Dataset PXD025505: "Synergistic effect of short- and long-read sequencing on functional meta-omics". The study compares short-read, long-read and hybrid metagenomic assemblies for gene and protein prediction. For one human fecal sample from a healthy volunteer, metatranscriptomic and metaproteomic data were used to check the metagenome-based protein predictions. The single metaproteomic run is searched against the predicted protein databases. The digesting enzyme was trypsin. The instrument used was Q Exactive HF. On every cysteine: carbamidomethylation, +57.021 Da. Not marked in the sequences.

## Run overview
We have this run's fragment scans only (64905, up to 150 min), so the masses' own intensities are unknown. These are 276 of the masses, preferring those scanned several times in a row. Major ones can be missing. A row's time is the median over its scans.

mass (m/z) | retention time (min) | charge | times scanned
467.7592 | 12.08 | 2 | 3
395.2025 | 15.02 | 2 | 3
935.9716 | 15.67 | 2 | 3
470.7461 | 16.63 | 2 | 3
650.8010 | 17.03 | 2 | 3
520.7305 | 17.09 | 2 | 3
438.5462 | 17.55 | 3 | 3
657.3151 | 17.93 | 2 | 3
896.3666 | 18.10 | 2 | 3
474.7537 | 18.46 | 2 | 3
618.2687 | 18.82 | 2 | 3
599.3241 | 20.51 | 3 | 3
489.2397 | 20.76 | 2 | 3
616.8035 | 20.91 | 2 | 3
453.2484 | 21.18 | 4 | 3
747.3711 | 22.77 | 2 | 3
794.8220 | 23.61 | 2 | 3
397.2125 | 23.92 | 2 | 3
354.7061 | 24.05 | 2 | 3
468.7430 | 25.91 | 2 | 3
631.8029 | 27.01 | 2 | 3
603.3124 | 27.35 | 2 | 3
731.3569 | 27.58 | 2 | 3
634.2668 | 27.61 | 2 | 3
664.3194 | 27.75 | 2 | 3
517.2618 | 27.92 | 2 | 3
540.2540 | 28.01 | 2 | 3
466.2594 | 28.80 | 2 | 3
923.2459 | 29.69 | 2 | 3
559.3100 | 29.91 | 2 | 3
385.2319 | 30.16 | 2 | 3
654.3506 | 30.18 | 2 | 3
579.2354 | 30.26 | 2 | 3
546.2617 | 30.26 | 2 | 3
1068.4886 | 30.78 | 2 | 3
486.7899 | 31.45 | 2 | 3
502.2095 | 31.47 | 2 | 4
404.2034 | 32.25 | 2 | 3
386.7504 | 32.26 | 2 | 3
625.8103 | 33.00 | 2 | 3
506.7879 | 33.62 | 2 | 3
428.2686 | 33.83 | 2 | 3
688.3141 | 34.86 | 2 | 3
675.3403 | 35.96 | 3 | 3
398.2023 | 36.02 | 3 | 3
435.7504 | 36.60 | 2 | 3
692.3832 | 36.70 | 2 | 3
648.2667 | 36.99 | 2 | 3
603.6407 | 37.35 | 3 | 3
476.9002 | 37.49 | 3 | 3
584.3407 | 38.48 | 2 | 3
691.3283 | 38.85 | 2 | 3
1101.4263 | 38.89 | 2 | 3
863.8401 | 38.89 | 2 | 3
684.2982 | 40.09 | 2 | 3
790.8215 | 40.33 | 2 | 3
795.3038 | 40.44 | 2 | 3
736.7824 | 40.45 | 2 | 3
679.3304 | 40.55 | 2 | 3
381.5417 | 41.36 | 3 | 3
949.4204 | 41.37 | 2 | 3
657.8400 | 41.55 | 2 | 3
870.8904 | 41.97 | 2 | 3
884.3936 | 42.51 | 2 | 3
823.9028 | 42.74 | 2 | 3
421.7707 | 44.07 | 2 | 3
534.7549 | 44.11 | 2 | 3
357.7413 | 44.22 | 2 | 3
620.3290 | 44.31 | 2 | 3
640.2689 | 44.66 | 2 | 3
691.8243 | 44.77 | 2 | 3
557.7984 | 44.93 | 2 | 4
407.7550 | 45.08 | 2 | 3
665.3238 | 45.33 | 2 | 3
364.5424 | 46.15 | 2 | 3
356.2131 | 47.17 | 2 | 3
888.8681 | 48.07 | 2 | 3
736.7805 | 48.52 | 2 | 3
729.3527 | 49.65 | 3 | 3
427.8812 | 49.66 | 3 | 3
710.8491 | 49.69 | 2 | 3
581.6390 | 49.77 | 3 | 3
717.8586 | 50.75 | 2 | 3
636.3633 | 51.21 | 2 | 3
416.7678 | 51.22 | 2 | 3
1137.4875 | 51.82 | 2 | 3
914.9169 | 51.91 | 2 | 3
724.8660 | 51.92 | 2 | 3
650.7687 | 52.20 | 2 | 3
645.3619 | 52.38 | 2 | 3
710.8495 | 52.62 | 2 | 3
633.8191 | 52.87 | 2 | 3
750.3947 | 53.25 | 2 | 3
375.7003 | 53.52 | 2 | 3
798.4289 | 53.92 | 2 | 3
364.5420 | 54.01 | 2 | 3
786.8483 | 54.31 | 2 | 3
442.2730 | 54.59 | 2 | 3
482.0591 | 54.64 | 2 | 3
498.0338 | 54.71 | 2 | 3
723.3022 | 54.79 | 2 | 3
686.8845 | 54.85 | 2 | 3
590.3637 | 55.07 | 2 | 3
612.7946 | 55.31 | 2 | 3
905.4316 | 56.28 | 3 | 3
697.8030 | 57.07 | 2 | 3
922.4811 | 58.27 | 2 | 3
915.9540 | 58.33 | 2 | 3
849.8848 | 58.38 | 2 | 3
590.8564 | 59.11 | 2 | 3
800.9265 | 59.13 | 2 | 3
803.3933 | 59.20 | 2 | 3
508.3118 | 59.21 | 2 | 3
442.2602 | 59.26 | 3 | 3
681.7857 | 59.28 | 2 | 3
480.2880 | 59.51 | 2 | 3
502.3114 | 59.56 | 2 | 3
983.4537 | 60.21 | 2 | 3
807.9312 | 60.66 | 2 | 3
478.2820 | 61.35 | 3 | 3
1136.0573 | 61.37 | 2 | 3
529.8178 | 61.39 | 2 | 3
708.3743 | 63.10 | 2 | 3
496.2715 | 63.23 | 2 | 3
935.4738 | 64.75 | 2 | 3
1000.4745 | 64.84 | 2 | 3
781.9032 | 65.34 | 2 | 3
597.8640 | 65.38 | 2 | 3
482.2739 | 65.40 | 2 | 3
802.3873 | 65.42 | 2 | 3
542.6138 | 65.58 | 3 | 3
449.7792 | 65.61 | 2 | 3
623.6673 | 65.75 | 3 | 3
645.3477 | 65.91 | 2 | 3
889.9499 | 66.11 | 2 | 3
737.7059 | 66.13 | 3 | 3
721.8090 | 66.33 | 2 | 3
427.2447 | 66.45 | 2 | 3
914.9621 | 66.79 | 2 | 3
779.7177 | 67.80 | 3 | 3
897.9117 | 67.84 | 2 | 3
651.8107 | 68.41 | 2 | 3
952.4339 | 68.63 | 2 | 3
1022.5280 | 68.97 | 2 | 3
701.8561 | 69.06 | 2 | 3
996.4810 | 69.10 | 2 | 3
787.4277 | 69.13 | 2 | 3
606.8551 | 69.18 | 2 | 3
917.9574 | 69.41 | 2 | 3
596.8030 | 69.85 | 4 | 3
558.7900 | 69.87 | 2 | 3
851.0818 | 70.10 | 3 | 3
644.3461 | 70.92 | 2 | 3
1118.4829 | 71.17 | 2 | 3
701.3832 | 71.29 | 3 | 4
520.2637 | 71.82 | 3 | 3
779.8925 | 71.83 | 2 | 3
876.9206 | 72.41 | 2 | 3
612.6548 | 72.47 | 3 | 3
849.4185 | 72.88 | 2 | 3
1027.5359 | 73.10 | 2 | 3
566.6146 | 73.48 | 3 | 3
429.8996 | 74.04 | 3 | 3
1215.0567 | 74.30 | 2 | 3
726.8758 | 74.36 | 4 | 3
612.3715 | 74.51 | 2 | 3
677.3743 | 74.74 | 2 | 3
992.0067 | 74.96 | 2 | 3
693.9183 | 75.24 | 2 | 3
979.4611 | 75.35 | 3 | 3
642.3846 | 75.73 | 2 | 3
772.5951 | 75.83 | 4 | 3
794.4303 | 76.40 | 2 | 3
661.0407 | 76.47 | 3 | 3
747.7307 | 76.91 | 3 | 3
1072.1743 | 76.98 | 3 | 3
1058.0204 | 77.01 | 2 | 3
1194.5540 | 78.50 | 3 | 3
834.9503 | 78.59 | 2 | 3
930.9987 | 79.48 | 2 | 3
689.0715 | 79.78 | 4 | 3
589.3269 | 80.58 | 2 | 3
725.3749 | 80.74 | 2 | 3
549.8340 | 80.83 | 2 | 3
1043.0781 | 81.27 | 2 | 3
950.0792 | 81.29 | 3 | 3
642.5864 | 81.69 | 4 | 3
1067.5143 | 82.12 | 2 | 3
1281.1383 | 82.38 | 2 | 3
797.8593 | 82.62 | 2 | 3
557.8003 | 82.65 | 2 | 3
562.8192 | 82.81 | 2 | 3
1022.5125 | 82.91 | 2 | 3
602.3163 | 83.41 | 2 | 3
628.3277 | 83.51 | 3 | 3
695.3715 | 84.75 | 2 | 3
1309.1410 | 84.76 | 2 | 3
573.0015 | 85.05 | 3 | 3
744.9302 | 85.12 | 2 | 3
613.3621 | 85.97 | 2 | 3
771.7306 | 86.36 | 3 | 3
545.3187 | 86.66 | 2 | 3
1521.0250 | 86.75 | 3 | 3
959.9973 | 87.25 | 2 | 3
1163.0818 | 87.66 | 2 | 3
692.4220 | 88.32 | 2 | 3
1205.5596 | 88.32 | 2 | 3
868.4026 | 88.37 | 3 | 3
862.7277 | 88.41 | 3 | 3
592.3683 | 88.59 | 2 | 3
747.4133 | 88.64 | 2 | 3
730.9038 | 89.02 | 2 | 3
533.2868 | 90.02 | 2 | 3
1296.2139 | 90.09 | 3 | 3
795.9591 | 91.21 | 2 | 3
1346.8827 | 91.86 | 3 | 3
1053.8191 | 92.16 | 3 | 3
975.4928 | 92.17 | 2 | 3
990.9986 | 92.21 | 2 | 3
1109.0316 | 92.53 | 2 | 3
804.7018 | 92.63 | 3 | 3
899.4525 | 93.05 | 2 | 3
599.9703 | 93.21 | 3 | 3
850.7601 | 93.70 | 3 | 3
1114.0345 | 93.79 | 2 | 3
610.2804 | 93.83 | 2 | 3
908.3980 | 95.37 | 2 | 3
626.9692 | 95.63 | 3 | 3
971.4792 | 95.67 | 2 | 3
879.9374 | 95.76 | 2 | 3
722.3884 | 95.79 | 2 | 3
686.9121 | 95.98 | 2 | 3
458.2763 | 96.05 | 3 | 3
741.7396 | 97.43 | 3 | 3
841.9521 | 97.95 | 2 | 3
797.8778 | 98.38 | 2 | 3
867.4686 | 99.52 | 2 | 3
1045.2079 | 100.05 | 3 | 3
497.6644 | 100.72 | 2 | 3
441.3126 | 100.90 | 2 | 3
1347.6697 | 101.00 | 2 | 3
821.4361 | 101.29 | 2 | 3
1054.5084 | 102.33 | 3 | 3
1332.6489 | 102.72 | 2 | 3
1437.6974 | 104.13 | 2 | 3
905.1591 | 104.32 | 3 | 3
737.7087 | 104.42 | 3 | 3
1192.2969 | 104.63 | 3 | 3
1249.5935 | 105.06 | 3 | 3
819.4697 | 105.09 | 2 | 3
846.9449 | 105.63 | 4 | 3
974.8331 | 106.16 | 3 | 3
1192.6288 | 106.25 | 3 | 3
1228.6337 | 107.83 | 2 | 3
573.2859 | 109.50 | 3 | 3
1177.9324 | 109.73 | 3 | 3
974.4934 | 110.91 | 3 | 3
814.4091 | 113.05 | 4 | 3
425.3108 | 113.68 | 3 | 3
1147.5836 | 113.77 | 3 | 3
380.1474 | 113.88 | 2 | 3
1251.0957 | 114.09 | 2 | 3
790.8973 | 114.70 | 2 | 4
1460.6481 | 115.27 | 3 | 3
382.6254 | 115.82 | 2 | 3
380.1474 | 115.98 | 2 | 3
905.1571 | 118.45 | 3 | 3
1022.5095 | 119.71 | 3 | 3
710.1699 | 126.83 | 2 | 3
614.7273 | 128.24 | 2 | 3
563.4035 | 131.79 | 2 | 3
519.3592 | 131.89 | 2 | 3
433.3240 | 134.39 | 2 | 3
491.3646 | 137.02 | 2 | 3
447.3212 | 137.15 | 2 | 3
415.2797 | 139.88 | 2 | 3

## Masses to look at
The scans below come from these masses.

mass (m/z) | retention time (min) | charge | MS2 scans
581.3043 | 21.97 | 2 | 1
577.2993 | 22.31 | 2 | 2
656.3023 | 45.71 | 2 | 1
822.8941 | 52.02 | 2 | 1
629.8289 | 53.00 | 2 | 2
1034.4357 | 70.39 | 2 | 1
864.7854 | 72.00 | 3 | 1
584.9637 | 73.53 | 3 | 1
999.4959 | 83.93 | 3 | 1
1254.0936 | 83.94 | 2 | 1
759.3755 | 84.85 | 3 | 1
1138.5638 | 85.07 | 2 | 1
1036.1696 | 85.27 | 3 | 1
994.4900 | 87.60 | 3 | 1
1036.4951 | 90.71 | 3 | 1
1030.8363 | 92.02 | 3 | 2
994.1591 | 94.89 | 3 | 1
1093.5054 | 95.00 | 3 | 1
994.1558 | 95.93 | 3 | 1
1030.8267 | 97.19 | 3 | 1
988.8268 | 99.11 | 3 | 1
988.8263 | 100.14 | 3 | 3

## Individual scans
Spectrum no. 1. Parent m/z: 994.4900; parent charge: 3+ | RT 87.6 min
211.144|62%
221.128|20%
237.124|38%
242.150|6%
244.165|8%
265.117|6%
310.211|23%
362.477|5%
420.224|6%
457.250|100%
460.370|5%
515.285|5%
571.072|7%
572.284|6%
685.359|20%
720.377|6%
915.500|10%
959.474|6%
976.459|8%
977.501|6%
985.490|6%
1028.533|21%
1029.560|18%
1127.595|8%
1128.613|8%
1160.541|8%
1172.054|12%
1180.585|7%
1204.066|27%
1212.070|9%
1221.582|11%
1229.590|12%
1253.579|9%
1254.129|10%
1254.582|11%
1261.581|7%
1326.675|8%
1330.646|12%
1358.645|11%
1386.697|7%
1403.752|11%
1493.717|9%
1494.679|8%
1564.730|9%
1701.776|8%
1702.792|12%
Assigned peaks: 457.250 -> y4, 572.284 -> y5 +D, 685.359 -> y6 +L, 1229.590 -> y11, 1330.646 -> y12 +T, 1493.717 -> y13 +Y, 1564.730 -> y14 +A, 1701.776 -> y15 +H, 1160.541 -> y21^2, 1204.066 -> y22^2 +S, 265.117 -> b2 +TY, 1180.585 -> b11, 1253.579 -> b23-H2O^2, 237.124 -> a2, 211.144 -> internal-PI, 310.211 -> internal-PIV, 1702.792 -> y15 13C
Call: TYPIVSGIM(ox)TTVHAYTGDQMILDGPQR as its M+1 isotope
Certainty: good
Competing matches: nothing close

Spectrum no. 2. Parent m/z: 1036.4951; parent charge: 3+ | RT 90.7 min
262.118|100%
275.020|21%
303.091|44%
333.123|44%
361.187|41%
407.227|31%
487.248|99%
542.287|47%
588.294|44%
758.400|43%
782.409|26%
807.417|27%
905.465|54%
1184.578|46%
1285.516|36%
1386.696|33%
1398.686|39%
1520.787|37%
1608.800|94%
Assigned peaks: 487.248 -> y4, 588.294 -> y5 +T, 758.400 -> y7 +GI, 905.465 -> y8 +F, 262.118 -> b2 +FN, 361.187 -> b3 +V, 1184.578 -> y22-NH3^2
Call: FNVVDM(ox)N(deam)GQHVSEIELSDAVFGITPNEK as its M+1 isotope
Certainty: tentative
Competing matches: nothing close

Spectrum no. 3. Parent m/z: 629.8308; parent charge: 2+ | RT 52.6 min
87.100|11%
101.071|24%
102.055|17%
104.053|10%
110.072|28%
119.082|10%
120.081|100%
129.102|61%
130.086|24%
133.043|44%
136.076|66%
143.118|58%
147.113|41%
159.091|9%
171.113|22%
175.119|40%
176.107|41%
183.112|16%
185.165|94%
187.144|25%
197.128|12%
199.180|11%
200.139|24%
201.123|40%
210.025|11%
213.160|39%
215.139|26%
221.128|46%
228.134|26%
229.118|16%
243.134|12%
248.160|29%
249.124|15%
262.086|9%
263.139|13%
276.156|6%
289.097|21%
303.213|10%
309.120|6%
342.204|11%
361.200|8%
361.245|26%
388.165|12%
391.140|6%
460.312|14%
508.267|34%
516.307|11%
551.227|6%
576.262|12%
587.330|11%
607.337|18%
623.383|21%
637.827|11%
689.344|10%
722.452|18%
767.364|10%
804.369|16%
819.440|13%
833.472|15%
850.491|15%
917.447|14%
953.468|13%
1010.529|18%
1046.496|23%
Assigned peaks: 147.113 -> y1 +K, 276.156 -> y2 +E, 576.262 -> y5 +NAD, 689.344 -> y6 +L, 804.369 -> y7 +D, 917.447 -> y8 +L, 1046.496 -> y9 +E, 213.160 -> b2 +IV, 342.204 -> b3 +E, 129.102 -> y1-H2O, 130.086 -> y1-NH3, 185.165 -> a2, 102.055 -> imm E
Call: IVELDLNADEK
Certainty: firm
Competing matches: nothing close

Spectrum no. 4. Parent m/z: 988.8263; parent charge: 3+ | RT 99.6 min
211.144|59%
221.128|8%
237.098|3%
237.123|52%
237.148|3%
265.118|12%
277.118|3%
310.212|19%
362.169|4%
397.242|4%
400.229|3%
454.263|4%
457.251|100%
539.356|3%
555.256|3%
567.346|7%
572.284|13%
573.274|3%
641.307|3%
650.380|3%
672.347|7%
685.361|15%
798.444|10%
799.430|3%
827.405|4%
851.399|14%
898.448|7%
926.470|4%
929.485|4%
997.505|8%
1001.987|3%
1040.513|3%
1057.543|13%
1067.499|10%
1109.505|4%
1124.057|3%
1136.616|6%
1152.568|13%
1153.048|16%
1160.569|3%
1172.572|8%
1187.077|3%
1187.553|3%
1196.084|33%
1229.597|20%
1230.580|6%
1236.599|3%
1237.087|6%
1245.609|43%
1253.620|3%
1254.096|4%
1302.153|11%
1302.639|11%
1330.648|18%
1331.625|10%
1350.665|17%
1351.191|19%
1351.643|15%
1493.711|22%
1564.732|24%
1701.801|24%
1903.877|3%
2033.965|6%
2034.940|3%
Assigned peaks: 400.229 -> y3 +PQR, 457.251 -> y4 +G, 572.284 -> y5 +D, 685.361 -> y6 +L, 798.444 -> y7 +I, 929.485 -> y8 +M, 1057.543 -> y9 +Q, 1172.572 -> y10 +D, 1229.597 -> y11 +G, 1330.648 -> y12 +T, 1493.711 -> y13 +Y, 1564.732 -> y14 +A, 1701.801 -> y15 +H, 851.399 -> y15^2, 1001.987 -> y18^2 +TTV, 1067.499 -> y19^2 +M, 1124.057 -> y20^2 +I, 1152.568 -> y21^2 +G, 1196.084 -> y22^2 +S, 1245.609 -> y23^2 +V, 1302.153 -> y24^2 +I, 1350.665 -> y25^2 +P, 265.118 -> b2 +TY, 362.169 -> b3 +P, 1331.625 -> b25^2, 555.256 -> y5-NH3, 1040.513 -> y9-NH3, 1187.077 -> y22-H2O^2, 1187.553 -> y22-NH3^2, 1236.599 -> y23-H2O^2, 1237.087 -> y23-NH3^2, 237.123 -> a2, 211.144 -> internal-PI, 310.212 -> internal-PIV, 397.242 -> internal-PIVS, 454.263 -> internal-PIVSG, 567.346 -> internal-PIVSGI
Call: TYPIVSGIMTTVHAYTGDQMILDGPQR
Certainty: firm
Competing matches: nothing close

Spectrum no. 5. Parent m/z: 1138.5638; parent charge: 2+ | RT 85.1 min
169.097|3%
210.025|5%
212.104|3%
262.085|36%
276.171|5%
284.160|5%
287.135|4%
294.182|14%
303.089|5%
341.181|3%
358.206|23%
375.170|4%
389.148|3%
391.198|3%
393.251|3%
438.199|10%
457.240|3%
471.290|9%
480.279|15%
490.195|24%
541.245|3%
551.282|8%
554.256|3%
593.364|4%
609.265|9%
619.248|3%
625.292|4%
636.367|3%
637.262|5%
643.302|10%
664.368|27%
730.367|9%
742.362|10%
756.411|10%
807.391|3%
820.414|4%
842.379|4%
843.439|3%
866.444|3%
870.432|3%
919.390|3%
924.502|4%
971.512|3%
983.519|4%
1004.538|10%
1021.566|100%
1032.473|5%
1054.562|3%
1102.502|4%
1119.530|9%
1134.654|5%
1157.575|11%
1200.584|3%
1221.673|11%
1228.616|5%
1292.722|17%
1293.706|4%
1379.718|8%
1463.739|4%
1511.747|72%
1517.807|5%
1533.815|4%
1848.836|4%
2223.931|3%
Assigned peaks: 294.182 -> y2 +FK, 393.251 -> y3 +V, 480.279 -> y4 +S, 593.364 -> y5 +I, 971.512 -> y8 +TNY, 1157.575 -> y10 +GE, 1228.616 -> y11 +A, 1511.747 -> y13 +PW, 820.414 -> y14^2 +K, 262.085 -> b2 +TC, 375.170 -> b3 +I, 490.195 -> b4 +D, 637.262 -> b5 +F, 1119.530 -> b9, 842.379 -> b14^2, 276.171 -> y2-H2O, 619.248 -> b5-H2O, 1102.502 -> b9-NH3, 609.265 -> a5, 389.148 -> internal-CID, 391.198 -> internal-DFK
Call: TCIDFKPWAGETNYISVFK
Certainty: good
Competing matches: nothing close
Likely interfering peptide: SAQLGDAVQLASLPPAGDILPNK/2 at m/z 1138.12, with 287.135 -> b3, 358.206 -> y3, 457.240 -> b5, 471.290 -> y4, 643.302 -> b7, 870.432 -> b9, 1021.566 -> y10, 1134.654 -> y11, 1221.673 -> y12, 1292.722 -> y13

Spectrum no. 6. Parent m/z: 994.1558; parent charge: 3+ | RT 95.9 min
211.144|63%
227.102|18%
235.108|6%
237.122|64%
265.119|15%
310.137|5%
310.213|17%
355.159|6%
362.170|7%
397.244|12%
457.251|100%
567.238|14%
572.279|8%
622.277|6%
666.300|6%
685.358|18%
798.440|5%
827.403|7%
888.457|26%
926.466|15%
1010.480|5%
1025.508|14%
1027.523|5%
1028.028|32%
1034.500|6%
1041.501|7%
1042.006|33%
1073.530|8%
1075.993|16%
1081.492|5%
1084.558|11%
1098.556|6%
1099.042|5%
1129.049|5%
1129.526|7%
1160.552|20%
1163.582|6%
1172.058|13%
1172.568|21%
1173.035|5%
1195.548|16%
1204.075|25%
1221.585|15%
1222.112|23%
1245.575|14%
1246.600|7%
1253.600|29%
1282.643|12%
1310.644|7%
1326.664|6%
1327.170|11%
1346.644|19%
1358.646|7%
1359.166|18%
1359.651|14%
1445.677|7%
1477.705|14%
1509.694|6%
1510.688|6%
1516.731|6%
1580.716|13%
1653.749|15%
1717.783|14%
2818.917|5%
Compared with scan 4, this peptide measures about 15.99 Da heavier. The peaks in common include scan 4's b2, b3, y4, y5, y6 and y7. Moved by the same mass: scan 4's y9 to 1073.530, y11 to 1245.575, y12 to 1346.644, y13 to 1509.694, y14 to 1580.716.
Assigned peaks: 457.251 -> y4, 572.279 -> y5 +D, 685.358 -> y6 +L, 798.440 -> y7 +I, 1073.530 -> y9 +QM(ox), 1245.575 -> y11 +GD, 1346.644 -> y12 +T, 1509.694 -> y13 +Y, 1580.716 -> y14 +A, 1717.783 -> y15 +H, 1160.552 -> y21^2, 1204.075 -> y22^2 +S, 1253.600 -> y23^2 +V, 265.119 -> b2 +TY, 362.170 -> b3 +P, 1516.731 -> y14-CH4SO, 1195.548 -> y22-NH3^2, 237.122 -> a2, 310.213 -> internal-PIV, 397.244 -> internal-PIVS, 1510.688 -> y13 13C
Call: TYPIVSGIMTTVHAYTGDQM(ox)ILDGPQR
Certainty: firm
Competing matches: nothing close

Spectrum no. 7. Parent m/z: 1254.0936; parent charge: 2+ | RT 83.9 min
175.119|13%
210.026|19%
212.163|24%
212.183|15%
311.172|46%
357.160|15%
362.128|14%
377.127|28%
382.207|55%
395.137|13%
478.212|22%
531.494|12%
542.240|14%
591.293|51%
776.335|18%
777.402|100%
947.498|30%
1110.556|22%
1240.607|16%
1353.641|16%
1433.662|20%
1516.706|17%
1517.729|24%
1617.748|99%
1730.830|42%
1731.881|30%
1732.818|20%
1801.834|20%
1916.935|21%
Assigned peaks: 478.212 -> y4, 591.293 -> y5 +I, 777.402 -> y7 +SV, 947.498 -> y9 +GI, 1110.556 -> y10 +Y, 1353.641 -> y12 +NE, 1516.706 -> y13 +Y, 1617.748 -> y14 +T, 1730.830 -> y15 +I, 395.137 -> b3 +FSC, 776.335 -> b7, 377.127 -> b3-H2O, 357.160 -> internal-CPV, 382.207 -> internal-PVNA
Call: FSCPVNAITYNEYGISVIDESK as its M+1 isotope
Certainty: good
Competing matches: nothing close

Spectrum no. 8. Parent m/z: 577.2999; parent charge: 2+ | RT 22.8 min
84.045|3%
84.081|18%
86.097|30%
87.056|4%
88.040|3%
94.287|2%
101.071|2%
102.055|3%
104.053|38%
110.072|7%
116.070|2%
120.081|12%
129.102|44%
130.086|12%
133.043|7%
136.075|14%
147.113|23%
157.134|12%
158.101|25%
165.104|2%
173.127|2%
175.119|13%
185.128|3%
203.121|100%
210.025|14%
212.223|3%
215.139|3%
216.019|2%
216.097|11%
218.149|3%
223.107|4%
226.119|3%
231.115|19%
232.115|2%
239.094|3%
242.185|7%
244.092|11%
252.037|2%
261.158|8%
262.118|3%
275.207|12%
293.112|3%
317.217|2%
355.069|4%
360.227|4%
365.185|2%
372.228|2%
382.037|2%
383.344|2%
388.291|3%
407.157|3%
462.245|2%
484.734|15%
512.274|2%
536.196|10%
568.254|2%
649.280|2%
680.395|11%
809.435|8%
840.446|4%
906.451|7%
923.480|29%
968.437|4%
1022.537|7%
Assigned peaks: 147.113 -> y1 +K, 275.207 -> y2 +K, 388.291 -> y3 +I, 680.395 -> y5 +YE, 809.435 -> y6 +E, 923.480 -> y7 +N, 462.245 -> y7^2, 231.115 -> b2 +MV, 129.102 -> y1-H2O, 130.086 -> y1-NH3, 906.451 -> y7-NH3, 203.121 -> a2, 216.097 -> internal-NE-CO, 242.185 -> internal-IK, 244.092 -> internal-NE, 293.112 -> internal-EY, 407.157 -> internal-NEY, 536.196 -> internal-NEYE, 84.045 -> imm E-H2O, 84.081 -> imm K-NH3, 86.097 -> imm L/I, 87.056 -> imm N, 102.055 -> imm E, 104.053 -> imm M, 136.075 -> imm Y
Call: MVNEYEIKK
Certainty: firm
Competing matches: nothing close

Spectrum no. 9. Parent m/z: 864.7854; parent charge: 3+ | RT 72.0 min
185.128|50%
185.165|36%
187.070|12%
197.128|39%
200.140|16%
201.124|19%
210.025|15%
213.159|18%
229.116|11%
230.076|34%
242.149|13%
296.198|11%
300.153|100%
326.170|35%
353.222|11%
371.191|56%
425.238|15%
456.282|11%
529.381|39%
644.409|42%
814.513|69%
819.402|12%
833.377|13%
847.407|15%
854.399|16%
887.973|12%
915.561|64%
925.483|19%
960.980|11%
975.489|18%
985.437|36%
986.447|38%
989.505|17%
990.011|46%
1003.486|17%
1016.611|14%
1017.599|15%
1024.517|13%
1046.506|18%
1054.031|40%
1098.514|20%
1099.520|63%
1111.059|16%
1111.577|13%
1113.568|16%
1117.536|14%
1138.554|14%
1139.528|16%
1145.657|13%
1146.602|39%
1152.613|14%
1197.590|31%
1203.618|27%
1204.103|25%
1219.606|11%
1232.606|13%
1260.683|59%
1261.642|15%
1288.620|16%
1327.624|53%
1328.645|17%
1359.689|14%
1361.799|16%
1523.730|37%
Assigned peaks: 529.381 -> y4, 644.409 -> y5 +D, 814.513 -> y7 +GI, 915.561 -> y8 +T, 1016.611 -> y9 +T, 1145.657 -> y10 +E, 1260.683 -> y11 +D, 989.505 -> y18^2, 1054.031 -> y19^2 +E, 1203.618 -> y22^2 +DAL, 185.128 -> b2 +AL, 300.153 -> b3 +D, 371.191 -> b4 +A, 1117.536 -> b11, 200.140 -> y3-NH3^2, 1099.520 -> b11-H2O, 187.070 -> internal-DA, 201.124 -> internal-LD-CO, 229.116 -> internal-LD, 230.076 -> internal-DN, 990.011 -> y18^2 13C
Call: ALDALEGFKGDNVDETTGIDIIKR as its M+2 isotope
Certainty: fair
Competing matches: ALDALEGFKGDN(deam)VDETTGIDIIKR as its M+1 isotope (speculative)

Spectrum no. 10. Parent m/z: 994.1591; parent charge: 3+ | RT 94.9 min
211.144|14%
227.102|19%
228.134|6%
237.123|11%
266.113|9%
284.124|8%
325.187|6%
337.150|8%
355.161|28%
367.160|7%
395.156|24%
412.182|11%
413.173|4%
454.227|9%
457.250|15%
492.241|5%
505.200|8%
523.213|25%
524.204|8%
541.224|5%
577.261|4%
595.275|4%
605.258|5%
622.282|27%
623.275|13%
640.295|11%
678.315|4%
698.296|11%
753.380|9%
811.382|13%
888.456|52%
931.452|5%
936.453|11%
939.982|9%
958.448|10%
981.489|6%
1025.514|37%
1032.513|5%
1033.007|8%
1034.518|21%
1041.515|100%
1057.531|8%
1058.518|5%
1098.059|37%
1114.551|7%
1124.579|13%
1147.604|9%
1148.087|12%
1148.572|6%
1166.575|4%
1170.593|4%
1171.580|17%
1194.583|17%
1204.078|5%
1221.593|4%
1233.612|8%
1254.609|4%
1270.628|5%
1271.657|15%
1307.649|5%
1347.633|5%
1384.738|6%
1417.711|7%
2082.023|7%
Assigned peaks: 457.250 -> y4, 1057.531 -> y9, 1204.078 -> y22^2, 1148.572 -> b21^2, 237.123 -> a2
Call: TYPIVSGIM(ox)TTVHAYTGDQMILDGPQR
Certainty: tentative
Competing matches: TYPIVSGIMTTVHAYTGDQM(ox)ILDGPQR (speculative)

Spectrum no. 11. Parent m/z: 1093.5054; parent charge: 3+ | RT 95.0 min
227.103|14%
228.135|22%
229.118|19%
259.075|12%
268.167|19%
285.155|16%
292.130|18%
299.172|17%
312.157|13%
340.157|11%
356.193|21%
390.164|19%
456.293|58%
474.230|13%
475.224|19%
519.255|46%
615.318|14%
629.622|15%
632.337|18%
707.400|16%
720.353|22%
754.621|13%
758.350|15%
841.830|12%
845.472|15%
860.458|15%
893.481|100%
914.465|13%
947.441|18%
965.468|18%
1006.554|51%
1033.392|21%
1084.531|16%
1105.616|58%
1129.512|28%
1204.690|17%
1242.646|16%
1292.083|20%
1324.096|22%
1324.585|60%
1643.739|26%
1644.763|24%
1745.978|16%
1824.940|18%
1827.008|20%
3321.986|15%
Assigned peaks: 456.293 -> y4, 845.472 -> y7 +EFL, 1242.646 -> y10 +M(ox)IH, 1129.512 -> y20^2, 1324.096 -> y23^2 +PEY, 228.135 -> b2 +NI, 285.155 -> b3 +G, 356.193 -> b4 +A, 519.255 -> b5 +Y, 632.337 -> b6 +I, 615.318 -> b6-NH3, 292.130 -> internal-GAY, 390.164 -> internal-PEY
Call: NIGAYIPEYPVGDADDCADM(ox)IHEFLPIAR
Certainty: good
Competing matches: nothing close

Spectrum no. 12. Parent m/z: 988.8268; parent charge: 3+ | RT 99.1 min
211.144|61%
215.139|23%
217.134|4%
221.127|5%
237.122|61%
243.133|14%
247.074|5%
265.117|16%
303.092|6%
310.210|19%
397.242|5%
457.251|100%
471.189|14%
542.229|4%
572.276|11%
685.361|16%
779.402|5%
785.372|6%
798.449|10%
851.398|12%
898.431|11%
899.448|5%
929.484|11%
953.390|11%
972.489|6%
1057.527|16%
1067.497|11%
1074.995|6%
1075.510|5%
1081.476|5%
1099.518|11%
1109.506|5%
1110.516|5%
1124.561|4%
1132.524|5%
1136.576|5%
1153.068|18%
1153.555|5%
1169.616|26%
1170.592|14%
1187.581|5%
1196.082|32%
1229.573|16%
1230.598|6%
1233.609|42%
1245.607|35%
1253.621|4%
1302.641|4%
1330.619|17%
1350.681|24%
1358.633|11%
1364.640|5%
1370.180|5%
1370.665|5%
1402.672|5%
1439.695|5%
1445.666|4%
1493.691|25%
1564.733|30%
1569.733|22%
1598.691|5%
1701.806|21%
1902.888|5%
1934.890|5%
The same precursor as scan 4. Shared peaks include that scan's y13, y14, y15, y15^2, y19^2, y22^2, y23^2 and y25^2.
Assigned peaks: 457.251 -> y4, 572.276 -> y5 +D, 685.361 -> y6 +L, 798.449 -> y7 +I, 929.484 -> y8 +M, 1057.527 -> y9 +Q, 1229.573 -> y11 +GD, 1330.619 -> y12 +T, 1493.691 -> y13 +Y, 1564.733 -> y14 +A, 1701.806 -> y15 +H, 851.398 -> y15^2, 1067.497 -> y19^2, 1196.082 -> y22^2 +SGI, 1245.607 -> y23^2 +V, 1350.681 -> y25^2 +PI, 265.117 -> b2 +TY, 1187.581 -> y22-NH3^2, 1074.995 -> b20-H2O^2, 1075.510 -> b20-NH3^2, 237.122 -> a2, 211.144 -> internal-PI, 310.210 -> internal-PIV, 397.242 -> internal-PIVS
Call: TYPIVSGIMTTVHAYTGDQMILDGPQR
Certainty: firm
Competing matches: nothing close

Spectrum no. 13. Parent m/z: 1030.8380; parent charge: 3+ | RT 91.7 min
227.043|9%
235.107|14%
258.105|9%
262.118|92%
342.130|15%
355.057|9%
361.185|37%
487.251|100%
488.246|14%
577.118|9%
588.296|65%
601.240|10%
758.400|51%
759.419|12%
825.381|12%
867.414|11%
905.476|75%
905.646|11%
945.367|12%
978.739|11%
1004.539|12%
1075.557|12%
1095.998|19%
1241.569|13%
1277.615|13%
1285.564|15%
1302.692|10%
Assigned peaks: 487.251 -> y4, 588.296 -> y5 +T, 758.400 -> y7 +GI, 905.476 -> y8 +F, 1004.539 -> y9 +V, 1075.557 -> y10 +A, 1277.615 -> y12 +SD, 262.118 -> b2 +FN, 361.185 -> b3 +V, 1241.569 -> b11
Call: FNVVDMNGQHVSEIELSDAVFGITPNEK as its M+1 isotope
Certainty: good
Competing matches: nothing close

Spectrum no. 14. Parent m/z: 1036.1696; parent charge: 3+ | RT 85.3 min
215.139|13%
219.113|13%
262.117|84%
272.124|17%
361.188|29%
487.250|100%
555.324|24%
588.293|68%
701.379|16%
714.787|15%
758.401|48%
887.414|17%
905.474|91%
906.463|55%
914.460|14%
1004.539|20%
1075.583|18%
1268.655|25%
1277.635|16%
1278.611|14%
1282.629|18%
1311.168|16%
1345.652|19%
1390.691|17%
Assigned peaks: 487.250 -> y4, 588.293 -> y5 +T, 701.379 -> y6 +I, 758.401 -> y7 +G, 905.474 -> y8 +F, 1004.539 -> y9 +V, 1075.583 -> y10 +A, 1277.635 -> y12 +SD, 262.117 -> b2 +FN, 361.188 -> b3 +V, 215.139 -> internal-IT
Call: FNVVDM(ox)NGQHVSEIELSDAVFGITPNEK as its M+1 isotope
Certainty: fair
Competing matches: FNVVDM(ox)N(deam)GQHVSEIELSDAVFGITPNEK (speculative)

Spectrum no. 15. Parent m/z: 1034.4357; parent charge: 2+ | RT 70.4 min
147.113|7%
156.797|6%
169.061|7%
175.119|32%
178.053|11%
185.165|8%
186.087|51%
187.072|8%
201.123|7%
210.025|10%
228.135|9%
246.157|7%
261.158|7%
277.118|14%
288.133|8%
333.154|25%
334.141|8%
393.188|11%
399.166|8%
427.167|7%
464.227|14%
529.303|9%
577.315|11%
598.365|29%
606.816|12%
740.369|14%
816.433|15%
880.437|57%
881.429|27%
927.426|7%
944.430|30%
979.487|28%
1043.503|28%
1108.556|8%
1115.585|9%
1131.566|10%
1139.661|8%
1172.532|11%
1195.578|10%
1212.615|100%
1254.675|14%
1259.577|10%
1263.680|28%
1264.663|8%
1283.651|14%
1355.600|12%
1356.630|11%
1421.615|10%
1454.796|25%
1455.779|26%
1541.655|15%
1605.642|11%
Assigned peaks: 175.119 -> y1 +R, 393.188 -> y3 +MS, 464.227 -> y4 +A, 577.315 -> y5 +L, 740.369 -> y6 +Y, 944.430 -> y8 +GM(ox), 1043.503 -> y9 +V, 1172.532 -> y10 +E, 1259.577 -> y11 +S, 1605.642 -> y14 +GEC, 186.087 -> b2 +AN, 333.154 -> b3 +F, 880.437 -> y8-CH4SO, 1195.578 -> y11-CH4SO, 1355.600 -> y12-CH4SO, 169.061 -> b2-NH3, 334.141 -> internal-FEG
Call: ANFEGECSEVGM(ox)YLAMSR as its M+1 isotope
Certainty: firm
Competing matches: nothing close

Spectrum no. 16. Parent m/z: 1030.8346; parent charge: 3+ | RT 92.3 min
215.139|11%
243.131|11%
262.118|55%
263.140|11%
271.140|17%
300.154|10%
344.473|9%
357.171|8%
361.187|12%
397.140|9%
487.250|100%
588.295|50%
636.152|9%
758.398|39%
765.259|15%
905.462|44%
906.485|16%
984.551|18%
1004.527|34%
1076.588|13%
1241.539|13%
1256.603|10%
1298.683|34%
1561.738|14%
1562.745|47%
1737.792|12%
Assigned peaks: 487.250 -> y4, 588.295 -> y5 +T, 758.398 -> y7 +GI, 905.462 -> y8 +F, 1004.527 -> y9 +V, 262.118 -> b2 +FN, 361.187 -> b3 +V, 215.139 -> internal-IT, 243.131 -> internal-EI
Call: FNVVDMNGQHVSEIELSDAVFGITPNEK as its M+1 isotope
Certainty: tentative
Competing matches: FNVVDMN(deam)GQHVSEIELSDAVFGITPNEK (speculative)

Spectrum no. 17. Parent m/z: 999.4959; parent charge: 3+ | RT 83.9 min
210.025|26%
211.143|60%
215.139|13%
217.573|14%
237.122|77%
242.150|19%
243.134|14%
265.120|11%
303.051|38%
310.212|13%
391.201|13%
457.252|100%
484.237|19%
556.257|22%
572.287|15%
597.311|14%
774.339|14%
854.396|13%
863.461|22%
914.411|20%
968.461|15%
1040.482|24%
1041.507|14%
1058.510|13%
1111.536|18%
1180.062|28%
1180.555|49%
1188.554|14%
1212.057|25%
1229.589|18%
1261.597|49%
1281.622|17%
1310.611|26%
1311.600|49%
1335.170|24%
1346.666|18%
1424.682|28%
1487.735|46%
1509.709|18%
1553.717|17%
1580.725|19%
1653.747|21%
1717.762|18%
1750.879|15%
Against scan 6, the neutral mass is about 16.02 Da heavier. Shared peaks include that scan's b2, y4, y5, y13, y14 and y15. Shifted by that mass, divided by the ion's charge: scan 6's y23^2 to 1261.597.
Assigned peaks: 457.252 -> y4, 572.287 -> y5 +D, 1188.554 -> y10, 1509.709 -> y13 +YTG, 1580.725 -> y14 +A, 1717.762 -> y15 +H, 1212.057 -> y22^2, 1261.597 -> y23^2 +V, 265.120 -> b2 +TY, 1487.735 -> b14, 1180.062 -> y22-CH4SO^2, 1229.589 -> y23-CH4SO^2, 237.122 -> a2, 310.212 -> internal-PIV, 1180.555 -> y22-CH4SO^2 13C
Call: TYPIVSGIM(ox)TTVHAYTGDQM(ox)ILDGPQR
Certainty: good
Competing matches: nothing close

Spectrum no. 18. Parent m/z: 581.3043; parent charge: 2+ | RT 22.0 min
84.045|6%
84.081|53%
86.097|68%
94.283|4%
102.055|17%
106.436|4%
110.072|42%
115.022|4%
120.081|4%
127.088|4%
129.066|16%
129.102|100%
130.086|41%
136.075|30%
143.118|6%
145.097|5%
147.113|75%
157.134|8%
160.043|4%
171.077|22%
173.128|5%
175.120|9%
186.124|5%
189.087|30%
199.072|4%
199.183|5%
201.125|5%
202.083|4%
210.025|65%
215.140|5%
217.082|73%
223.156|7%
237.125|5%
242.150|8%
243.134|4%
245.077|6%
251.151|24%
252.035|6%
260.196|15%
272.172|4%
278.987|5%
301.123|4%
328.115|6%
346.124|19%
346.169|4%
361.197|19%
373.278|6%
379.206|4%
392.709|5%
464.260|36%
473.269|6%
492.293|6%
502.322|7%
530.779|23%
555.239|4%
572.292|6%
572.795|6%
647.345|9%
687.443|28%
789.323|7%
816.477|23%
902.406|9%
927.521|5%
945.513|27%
Assigned peaks: 147.113 -> y1 +K, 260.196 -> y2 +L, 373.278 -> y3 +L, 502.322 -> y4 +E, 687.443 -> y6 +GK, 816.477 -> y7 +E, 945.513 -> y8 +E, 473.269 -> y8^2, 530.779 -> y9^2 +D, 217.082 -> b2 +TD, 346.124 -> b3 +E, 789.323 -> b7, 902.406 -> b8 +L, 129.102 -> y1-H2O, 130.086 -> y1-NH3, 927.521 -> y8-H2O, 464.260 -> y8-H2O^2, 199.072 -> b2-H2O, 328.115 -> b3-H2O, 189.087 -> a2, 572.292 -> precursor-H2O^2, 572.795 -> precursor-NH3^2, 186.124 -> internal-GK, 215.140 -> internal-EL-CO, 243.134 -> internal-EL, 245.077 -> internal-DE, 84.045 -> imm E-H2O, 84.081 -> imm K-NH3, 86.097 -> imm L/I, 102.055 -> imm E
Call: TDEEGKELLK
Certainty: firm
Competing matches: nothing close

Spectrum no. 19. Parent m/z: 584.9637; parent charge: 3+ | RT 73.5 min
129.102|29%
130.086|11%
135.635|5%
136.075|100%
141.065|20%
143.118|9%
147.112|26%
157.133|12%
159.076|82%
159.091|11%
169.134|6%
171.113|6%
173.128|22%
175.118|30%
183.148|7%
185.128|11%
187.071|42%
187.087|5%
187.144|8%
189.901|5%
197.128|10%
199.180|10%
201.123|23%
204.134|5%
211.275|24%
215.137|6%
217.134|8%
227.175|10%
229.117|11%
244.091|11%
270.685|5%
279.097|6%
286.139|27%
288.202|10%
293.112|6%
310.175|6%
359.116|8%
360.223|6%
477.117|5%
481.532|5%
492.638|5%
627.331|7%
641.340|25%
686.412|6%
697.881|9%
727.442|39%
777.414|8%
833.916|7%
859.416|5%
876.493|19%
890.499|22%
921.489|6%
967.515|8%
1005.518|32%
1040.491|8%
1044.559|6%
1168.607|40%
Assigned peaks: 147.112 -> y1 +K, 310.175 -> y2 +Y, 777.414 -> y6, 890.499 -> y7 +L, 1005.518 -> y8 +D, 1168.607 -> y9 +Y, 641.340 -> y10^2 +I, 697.881 -> y11^2 +I, 187.071 -> b2 +DA, 244.091 -> b3 +G, 359.116 -> b4 +D, 129.102 -> y1-H2O, 130.086 -> y1-NH3, 159.076 -> a2, 169.134 -> internal-PV-CO, 197.128 -> internal-PV, 199.180 -> internal-II-CO, 201.123 -> internal-DI-CO, 227.175 -> internal-II, 229.117 -> internal-DI, 279.097 -> internal-YD, 286.139 -> internal-GDI, 136.075 -> imm Y
Call: DAGDIIYDLDRPVYK
Certainty: firm
Competing matches: nothing close

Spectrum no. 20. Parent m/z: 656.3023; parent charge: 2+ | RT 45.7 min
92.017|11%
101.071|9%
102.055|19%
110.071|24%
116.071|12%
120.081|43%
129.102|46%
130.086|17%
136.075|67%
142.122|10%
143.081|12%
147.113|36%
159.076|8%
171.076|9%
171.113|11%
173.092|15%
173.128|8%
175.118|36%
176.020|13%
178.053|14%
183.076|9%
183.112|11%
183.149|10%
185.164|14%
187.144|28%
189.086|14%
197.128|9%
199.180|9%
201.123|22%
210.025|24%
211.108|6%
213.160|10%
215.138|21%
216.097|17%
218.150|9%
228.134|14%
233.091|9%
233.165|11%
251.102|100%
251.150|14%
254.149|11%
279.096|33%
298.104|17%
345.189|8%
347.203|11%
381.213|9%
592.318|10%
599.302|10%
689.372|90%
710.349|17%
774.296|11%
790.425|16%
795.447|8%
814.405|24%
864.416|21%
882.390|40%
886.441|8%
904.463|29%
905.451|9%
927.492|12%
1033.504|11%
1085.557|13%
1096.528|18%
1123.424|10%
Assigned peaks: 175.118 -> y1 +R, 347.203 -> y3 +TA, 710.349 -> y6 +TFD, 882.390 -> y8 +GD, 183.076 -> b2-H2O, 298.104 -> b3-H2O, 102.055 -> a1, 173.092 -> a2, 120.081 -> imm F
Call: EADIGDTFDTAR as its M+1 isotope
Certainty: fair
Competing matches: nothing close

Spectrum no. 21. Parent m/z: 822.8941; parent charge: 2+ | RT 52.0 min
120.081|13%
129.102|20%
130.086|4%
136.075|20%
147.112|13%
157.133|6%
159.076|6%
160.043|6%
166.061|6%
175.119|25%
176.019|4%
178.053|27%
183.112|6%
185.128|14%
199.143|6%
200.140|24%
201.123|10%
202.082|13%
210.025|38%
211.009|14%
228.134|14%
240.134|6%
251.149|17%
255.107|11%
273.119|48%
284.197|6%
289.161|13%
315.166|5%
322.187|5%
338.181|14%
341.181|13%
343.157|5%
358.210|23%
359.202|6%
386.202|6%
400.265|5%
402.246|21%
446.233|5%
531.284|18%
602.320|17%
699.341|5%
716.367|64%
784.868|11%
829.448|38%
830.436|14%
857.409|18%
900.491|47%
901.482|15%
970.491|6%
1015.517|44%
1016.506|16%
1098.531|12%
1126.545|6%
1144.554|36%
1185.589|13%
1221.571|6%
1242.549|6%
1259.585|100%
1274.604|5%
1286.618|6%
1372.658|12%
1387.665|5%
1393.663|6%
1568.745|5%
Assigned peaks: 175.119 -> y1 +R, 289.161 -> y2 +N, 402.246 -> y3 +I, 531.284 -> y4 +E, 602.320 -> y5 +A, 716.367 -> y6 +N, 829.448 -> y7 +I, 900.491 -> y8 +A, 1015.517 -> y9 +D, 1144.554 -> y10 +E, 1259.585 -> y11 +D, 1372.658 -> y12 +I, 159.076 -> b2 +AS, 273.119 -> b3 +N, 386.202 -> b4 +I, 699.341 -> y6-NH3, 1126.545 -> y10-H2O, 1242.549 -> y11-NH3, 255.107 -> b3-H2O, 358.210 -> a4, 157.133 -> internal-AI-CO, 185.128 -> internal-AI, 200.140 -> internal-NI-CO, 202.082 -> internal-SN, 228.134 -> internal-NI, 315.166 -> internal-SNI
Call: ASNIDEDAINAEINR
Certainty: firm
Competing matches: nothing close

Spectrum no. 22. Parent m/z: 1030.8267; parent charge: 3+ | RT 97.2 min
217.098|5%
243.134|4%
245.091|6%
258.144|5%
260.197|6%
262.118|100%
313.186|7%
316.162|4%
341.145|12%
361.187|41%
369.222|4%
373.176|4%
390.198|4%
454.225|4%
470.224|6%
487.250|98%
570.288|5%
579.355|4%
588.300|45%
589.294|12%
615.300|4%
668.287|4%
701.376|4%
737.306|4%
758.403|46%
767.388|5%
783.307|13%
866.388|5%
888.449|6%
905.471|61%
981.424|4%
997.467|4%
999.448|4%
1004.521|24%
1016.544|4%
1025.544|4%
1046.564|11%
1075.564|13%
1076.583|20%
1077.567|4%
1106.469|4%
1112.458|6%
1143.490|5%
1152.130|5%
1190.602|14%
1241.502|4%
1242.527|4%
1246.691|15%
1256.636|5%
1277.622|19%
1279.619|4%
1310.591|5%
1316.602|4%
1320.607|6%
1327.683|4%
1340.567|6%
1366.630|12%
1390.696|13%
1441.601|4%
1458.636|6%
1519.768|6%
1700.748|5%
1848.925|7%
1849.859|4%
Assigned peaks: 390.198 -> y3 +NEK, 487.250 -> y4 +P, 588.300 -> y5 +T, 701.376 -> y6 +I, 758.403 -> y7 +G, 905.471 -> y8 +F, 1004.521 -> y9 +V, 1075.564 -> y10 +A, 1190.602 -> y11 +D, 1277.622 -> y12 +S, 1390.696 -> y13 +L, 1519.768 -> y14 +E, 1848.925 -> y17 +SEI, 262.118 -> b2 +FN, 361.187 -> b3 +V, 1143.490 -> b10, 1458.636 -> b13 +VSE, 1700.748 -> b15 +IE, 258.144 -> y2-H2O, 373.176 -> y3-NH3, 470.224 -> y4-NH3, 570.288 -> y5-H2O, 888.449 -> y8-NH3, 245.091 -> b2-NH3, 1441.601 -> b13-NH3, 999.448 -> b18-H2O^2, 243.134 -> internal-EI, 313.186 -> internal-NVV, 341.145 -> internal-PNE
Call: FNVVDMN(deam)GQHVSEIELSDAVFGITPNEK
Certainty: good
Competing matches: FNVVDMNGQ(deam)HVSEIELSDAVFGITPNEK (speculative)

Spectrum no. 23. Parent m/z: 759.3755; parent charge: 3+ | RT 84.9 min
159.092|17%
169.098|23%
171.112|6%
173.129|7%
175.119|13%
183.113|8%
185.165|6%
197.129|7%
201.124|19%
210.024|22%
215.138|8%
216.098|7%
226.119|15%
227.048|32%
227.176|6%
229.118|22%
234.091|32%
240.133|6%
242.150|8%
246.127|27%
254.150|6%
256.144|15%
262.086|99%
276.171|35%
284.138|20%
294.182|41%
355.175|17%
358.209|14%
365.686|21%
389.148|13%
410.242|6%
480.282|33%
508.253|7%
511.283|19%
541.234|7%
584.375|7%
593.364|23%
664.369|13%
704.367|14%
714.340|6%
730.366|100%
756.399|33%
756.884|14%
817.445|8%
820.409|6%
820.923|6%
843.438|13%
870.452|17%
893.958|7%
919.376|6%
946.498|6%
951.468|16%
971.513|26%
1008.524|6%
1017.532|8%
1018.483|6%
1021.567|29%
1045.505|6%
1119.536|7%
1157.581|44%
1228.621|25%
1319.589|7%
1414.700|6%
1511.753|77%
Same neutral mass as scan 5, in a different charge state and at about the same time. The peaks in common include that scan's b9, y2, y4, y5, y8, y10, y11 and y13.
Assigned peaks: 294.182 -> y2 +FK, 197.129 -> y3^2 +V, 480.282 -> y4 +S, 593.364 -> y5 +I, 971.513 -> y8 +TNY, 1157.581 -> y10 +GE, 1228.621 -> y11 +A, 1414.700 -> y12 +W, 1511.753 -> y13 +P, 893.958 -> y15^2 +FK, 951.468 -> y16^2 +D, 262.086 -> b2 +TC, 1119.536 -> b9, 276.171 -> y2-H2O, 234.091 -> a2, 355.175 -> internal-PWA, 389.148 -> internal-CID, 159.092 -> imm W
Call: TCIDFKPWAGETNYISVFK
Certainty: firm
Competing matches: nothing close

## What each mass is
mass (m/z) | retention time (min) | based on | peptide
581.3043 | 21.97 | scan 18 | TDEEGKELLK
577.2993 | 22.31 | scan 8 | MVNEYEIKK
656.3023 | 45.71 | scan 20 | EADIGDTFDTAR as its M+1 isotope (uncertain)
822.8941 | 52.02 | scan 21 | ASNIDEDAINAEINR
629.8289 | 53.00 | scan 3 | IVELDLNADEK
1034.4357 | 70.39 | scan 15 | ANFEGECSEVGM(ox)YLAMSR as its M+1 isotope
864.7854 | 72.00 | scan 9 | ALDALEGFKGDNVDETTGIDIIKR as its M+2 isotope (uncertain)
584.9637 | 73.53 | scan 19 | DAGDIIYDLDRPVYK
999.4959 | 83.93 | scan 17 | TYPIVSGIM(ox)TTVHAYTGDQM(ox)ILDGPQR
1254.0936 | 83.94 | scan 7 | FSCPVNAITYNEYGISVIDESK as its M+1 isotope
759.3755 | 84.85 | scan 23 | TCIDFKPWAGETNYISVFK
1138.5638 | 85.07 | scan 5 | TCIDFKPWAGETNYISVFK
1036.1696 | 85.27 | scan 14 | FNVVDM(ox)NGQHVSEIELSDAVFGITPNEK as its M+1 isotope (uncertain)
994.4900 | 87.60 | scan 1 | TYPIVSGIM(ox)TTVHAYTGDQMILDGPQR as its M+1 isotope
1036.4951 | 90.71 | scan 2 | FNVVDM(ox)N(deam)GQHVSEIELSDAVFGITPNEK as its M+1 isotope (uncertain)
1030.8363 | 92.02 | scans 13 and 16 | FNVVDMNGQHVSEIELSDAVFGITPNEK as its M+1 isotope
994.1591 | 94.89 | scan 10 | TYPIVSGIM(ox)TTVHAYTGDQMILDGPQR (only a guess)
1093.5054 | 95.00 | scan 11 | NIGAYIPEYPVGDADDCADM(ox)IHEFLPIAR
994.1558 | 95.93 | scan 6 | TYPIVSGIMTTVHAYTGDQM(ox)ILDGPQR
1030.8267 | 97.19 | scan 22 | FNVVDMN(deam)GQHVSEIELSDAVFGITPNEK (site uncertain)
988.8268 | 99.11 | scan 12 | TYPIVSGIMTTVHAYTGDQMILDGPQR
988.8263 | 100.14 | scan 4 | TYPIVSGIMTTVHAYTGDQMILDGPQR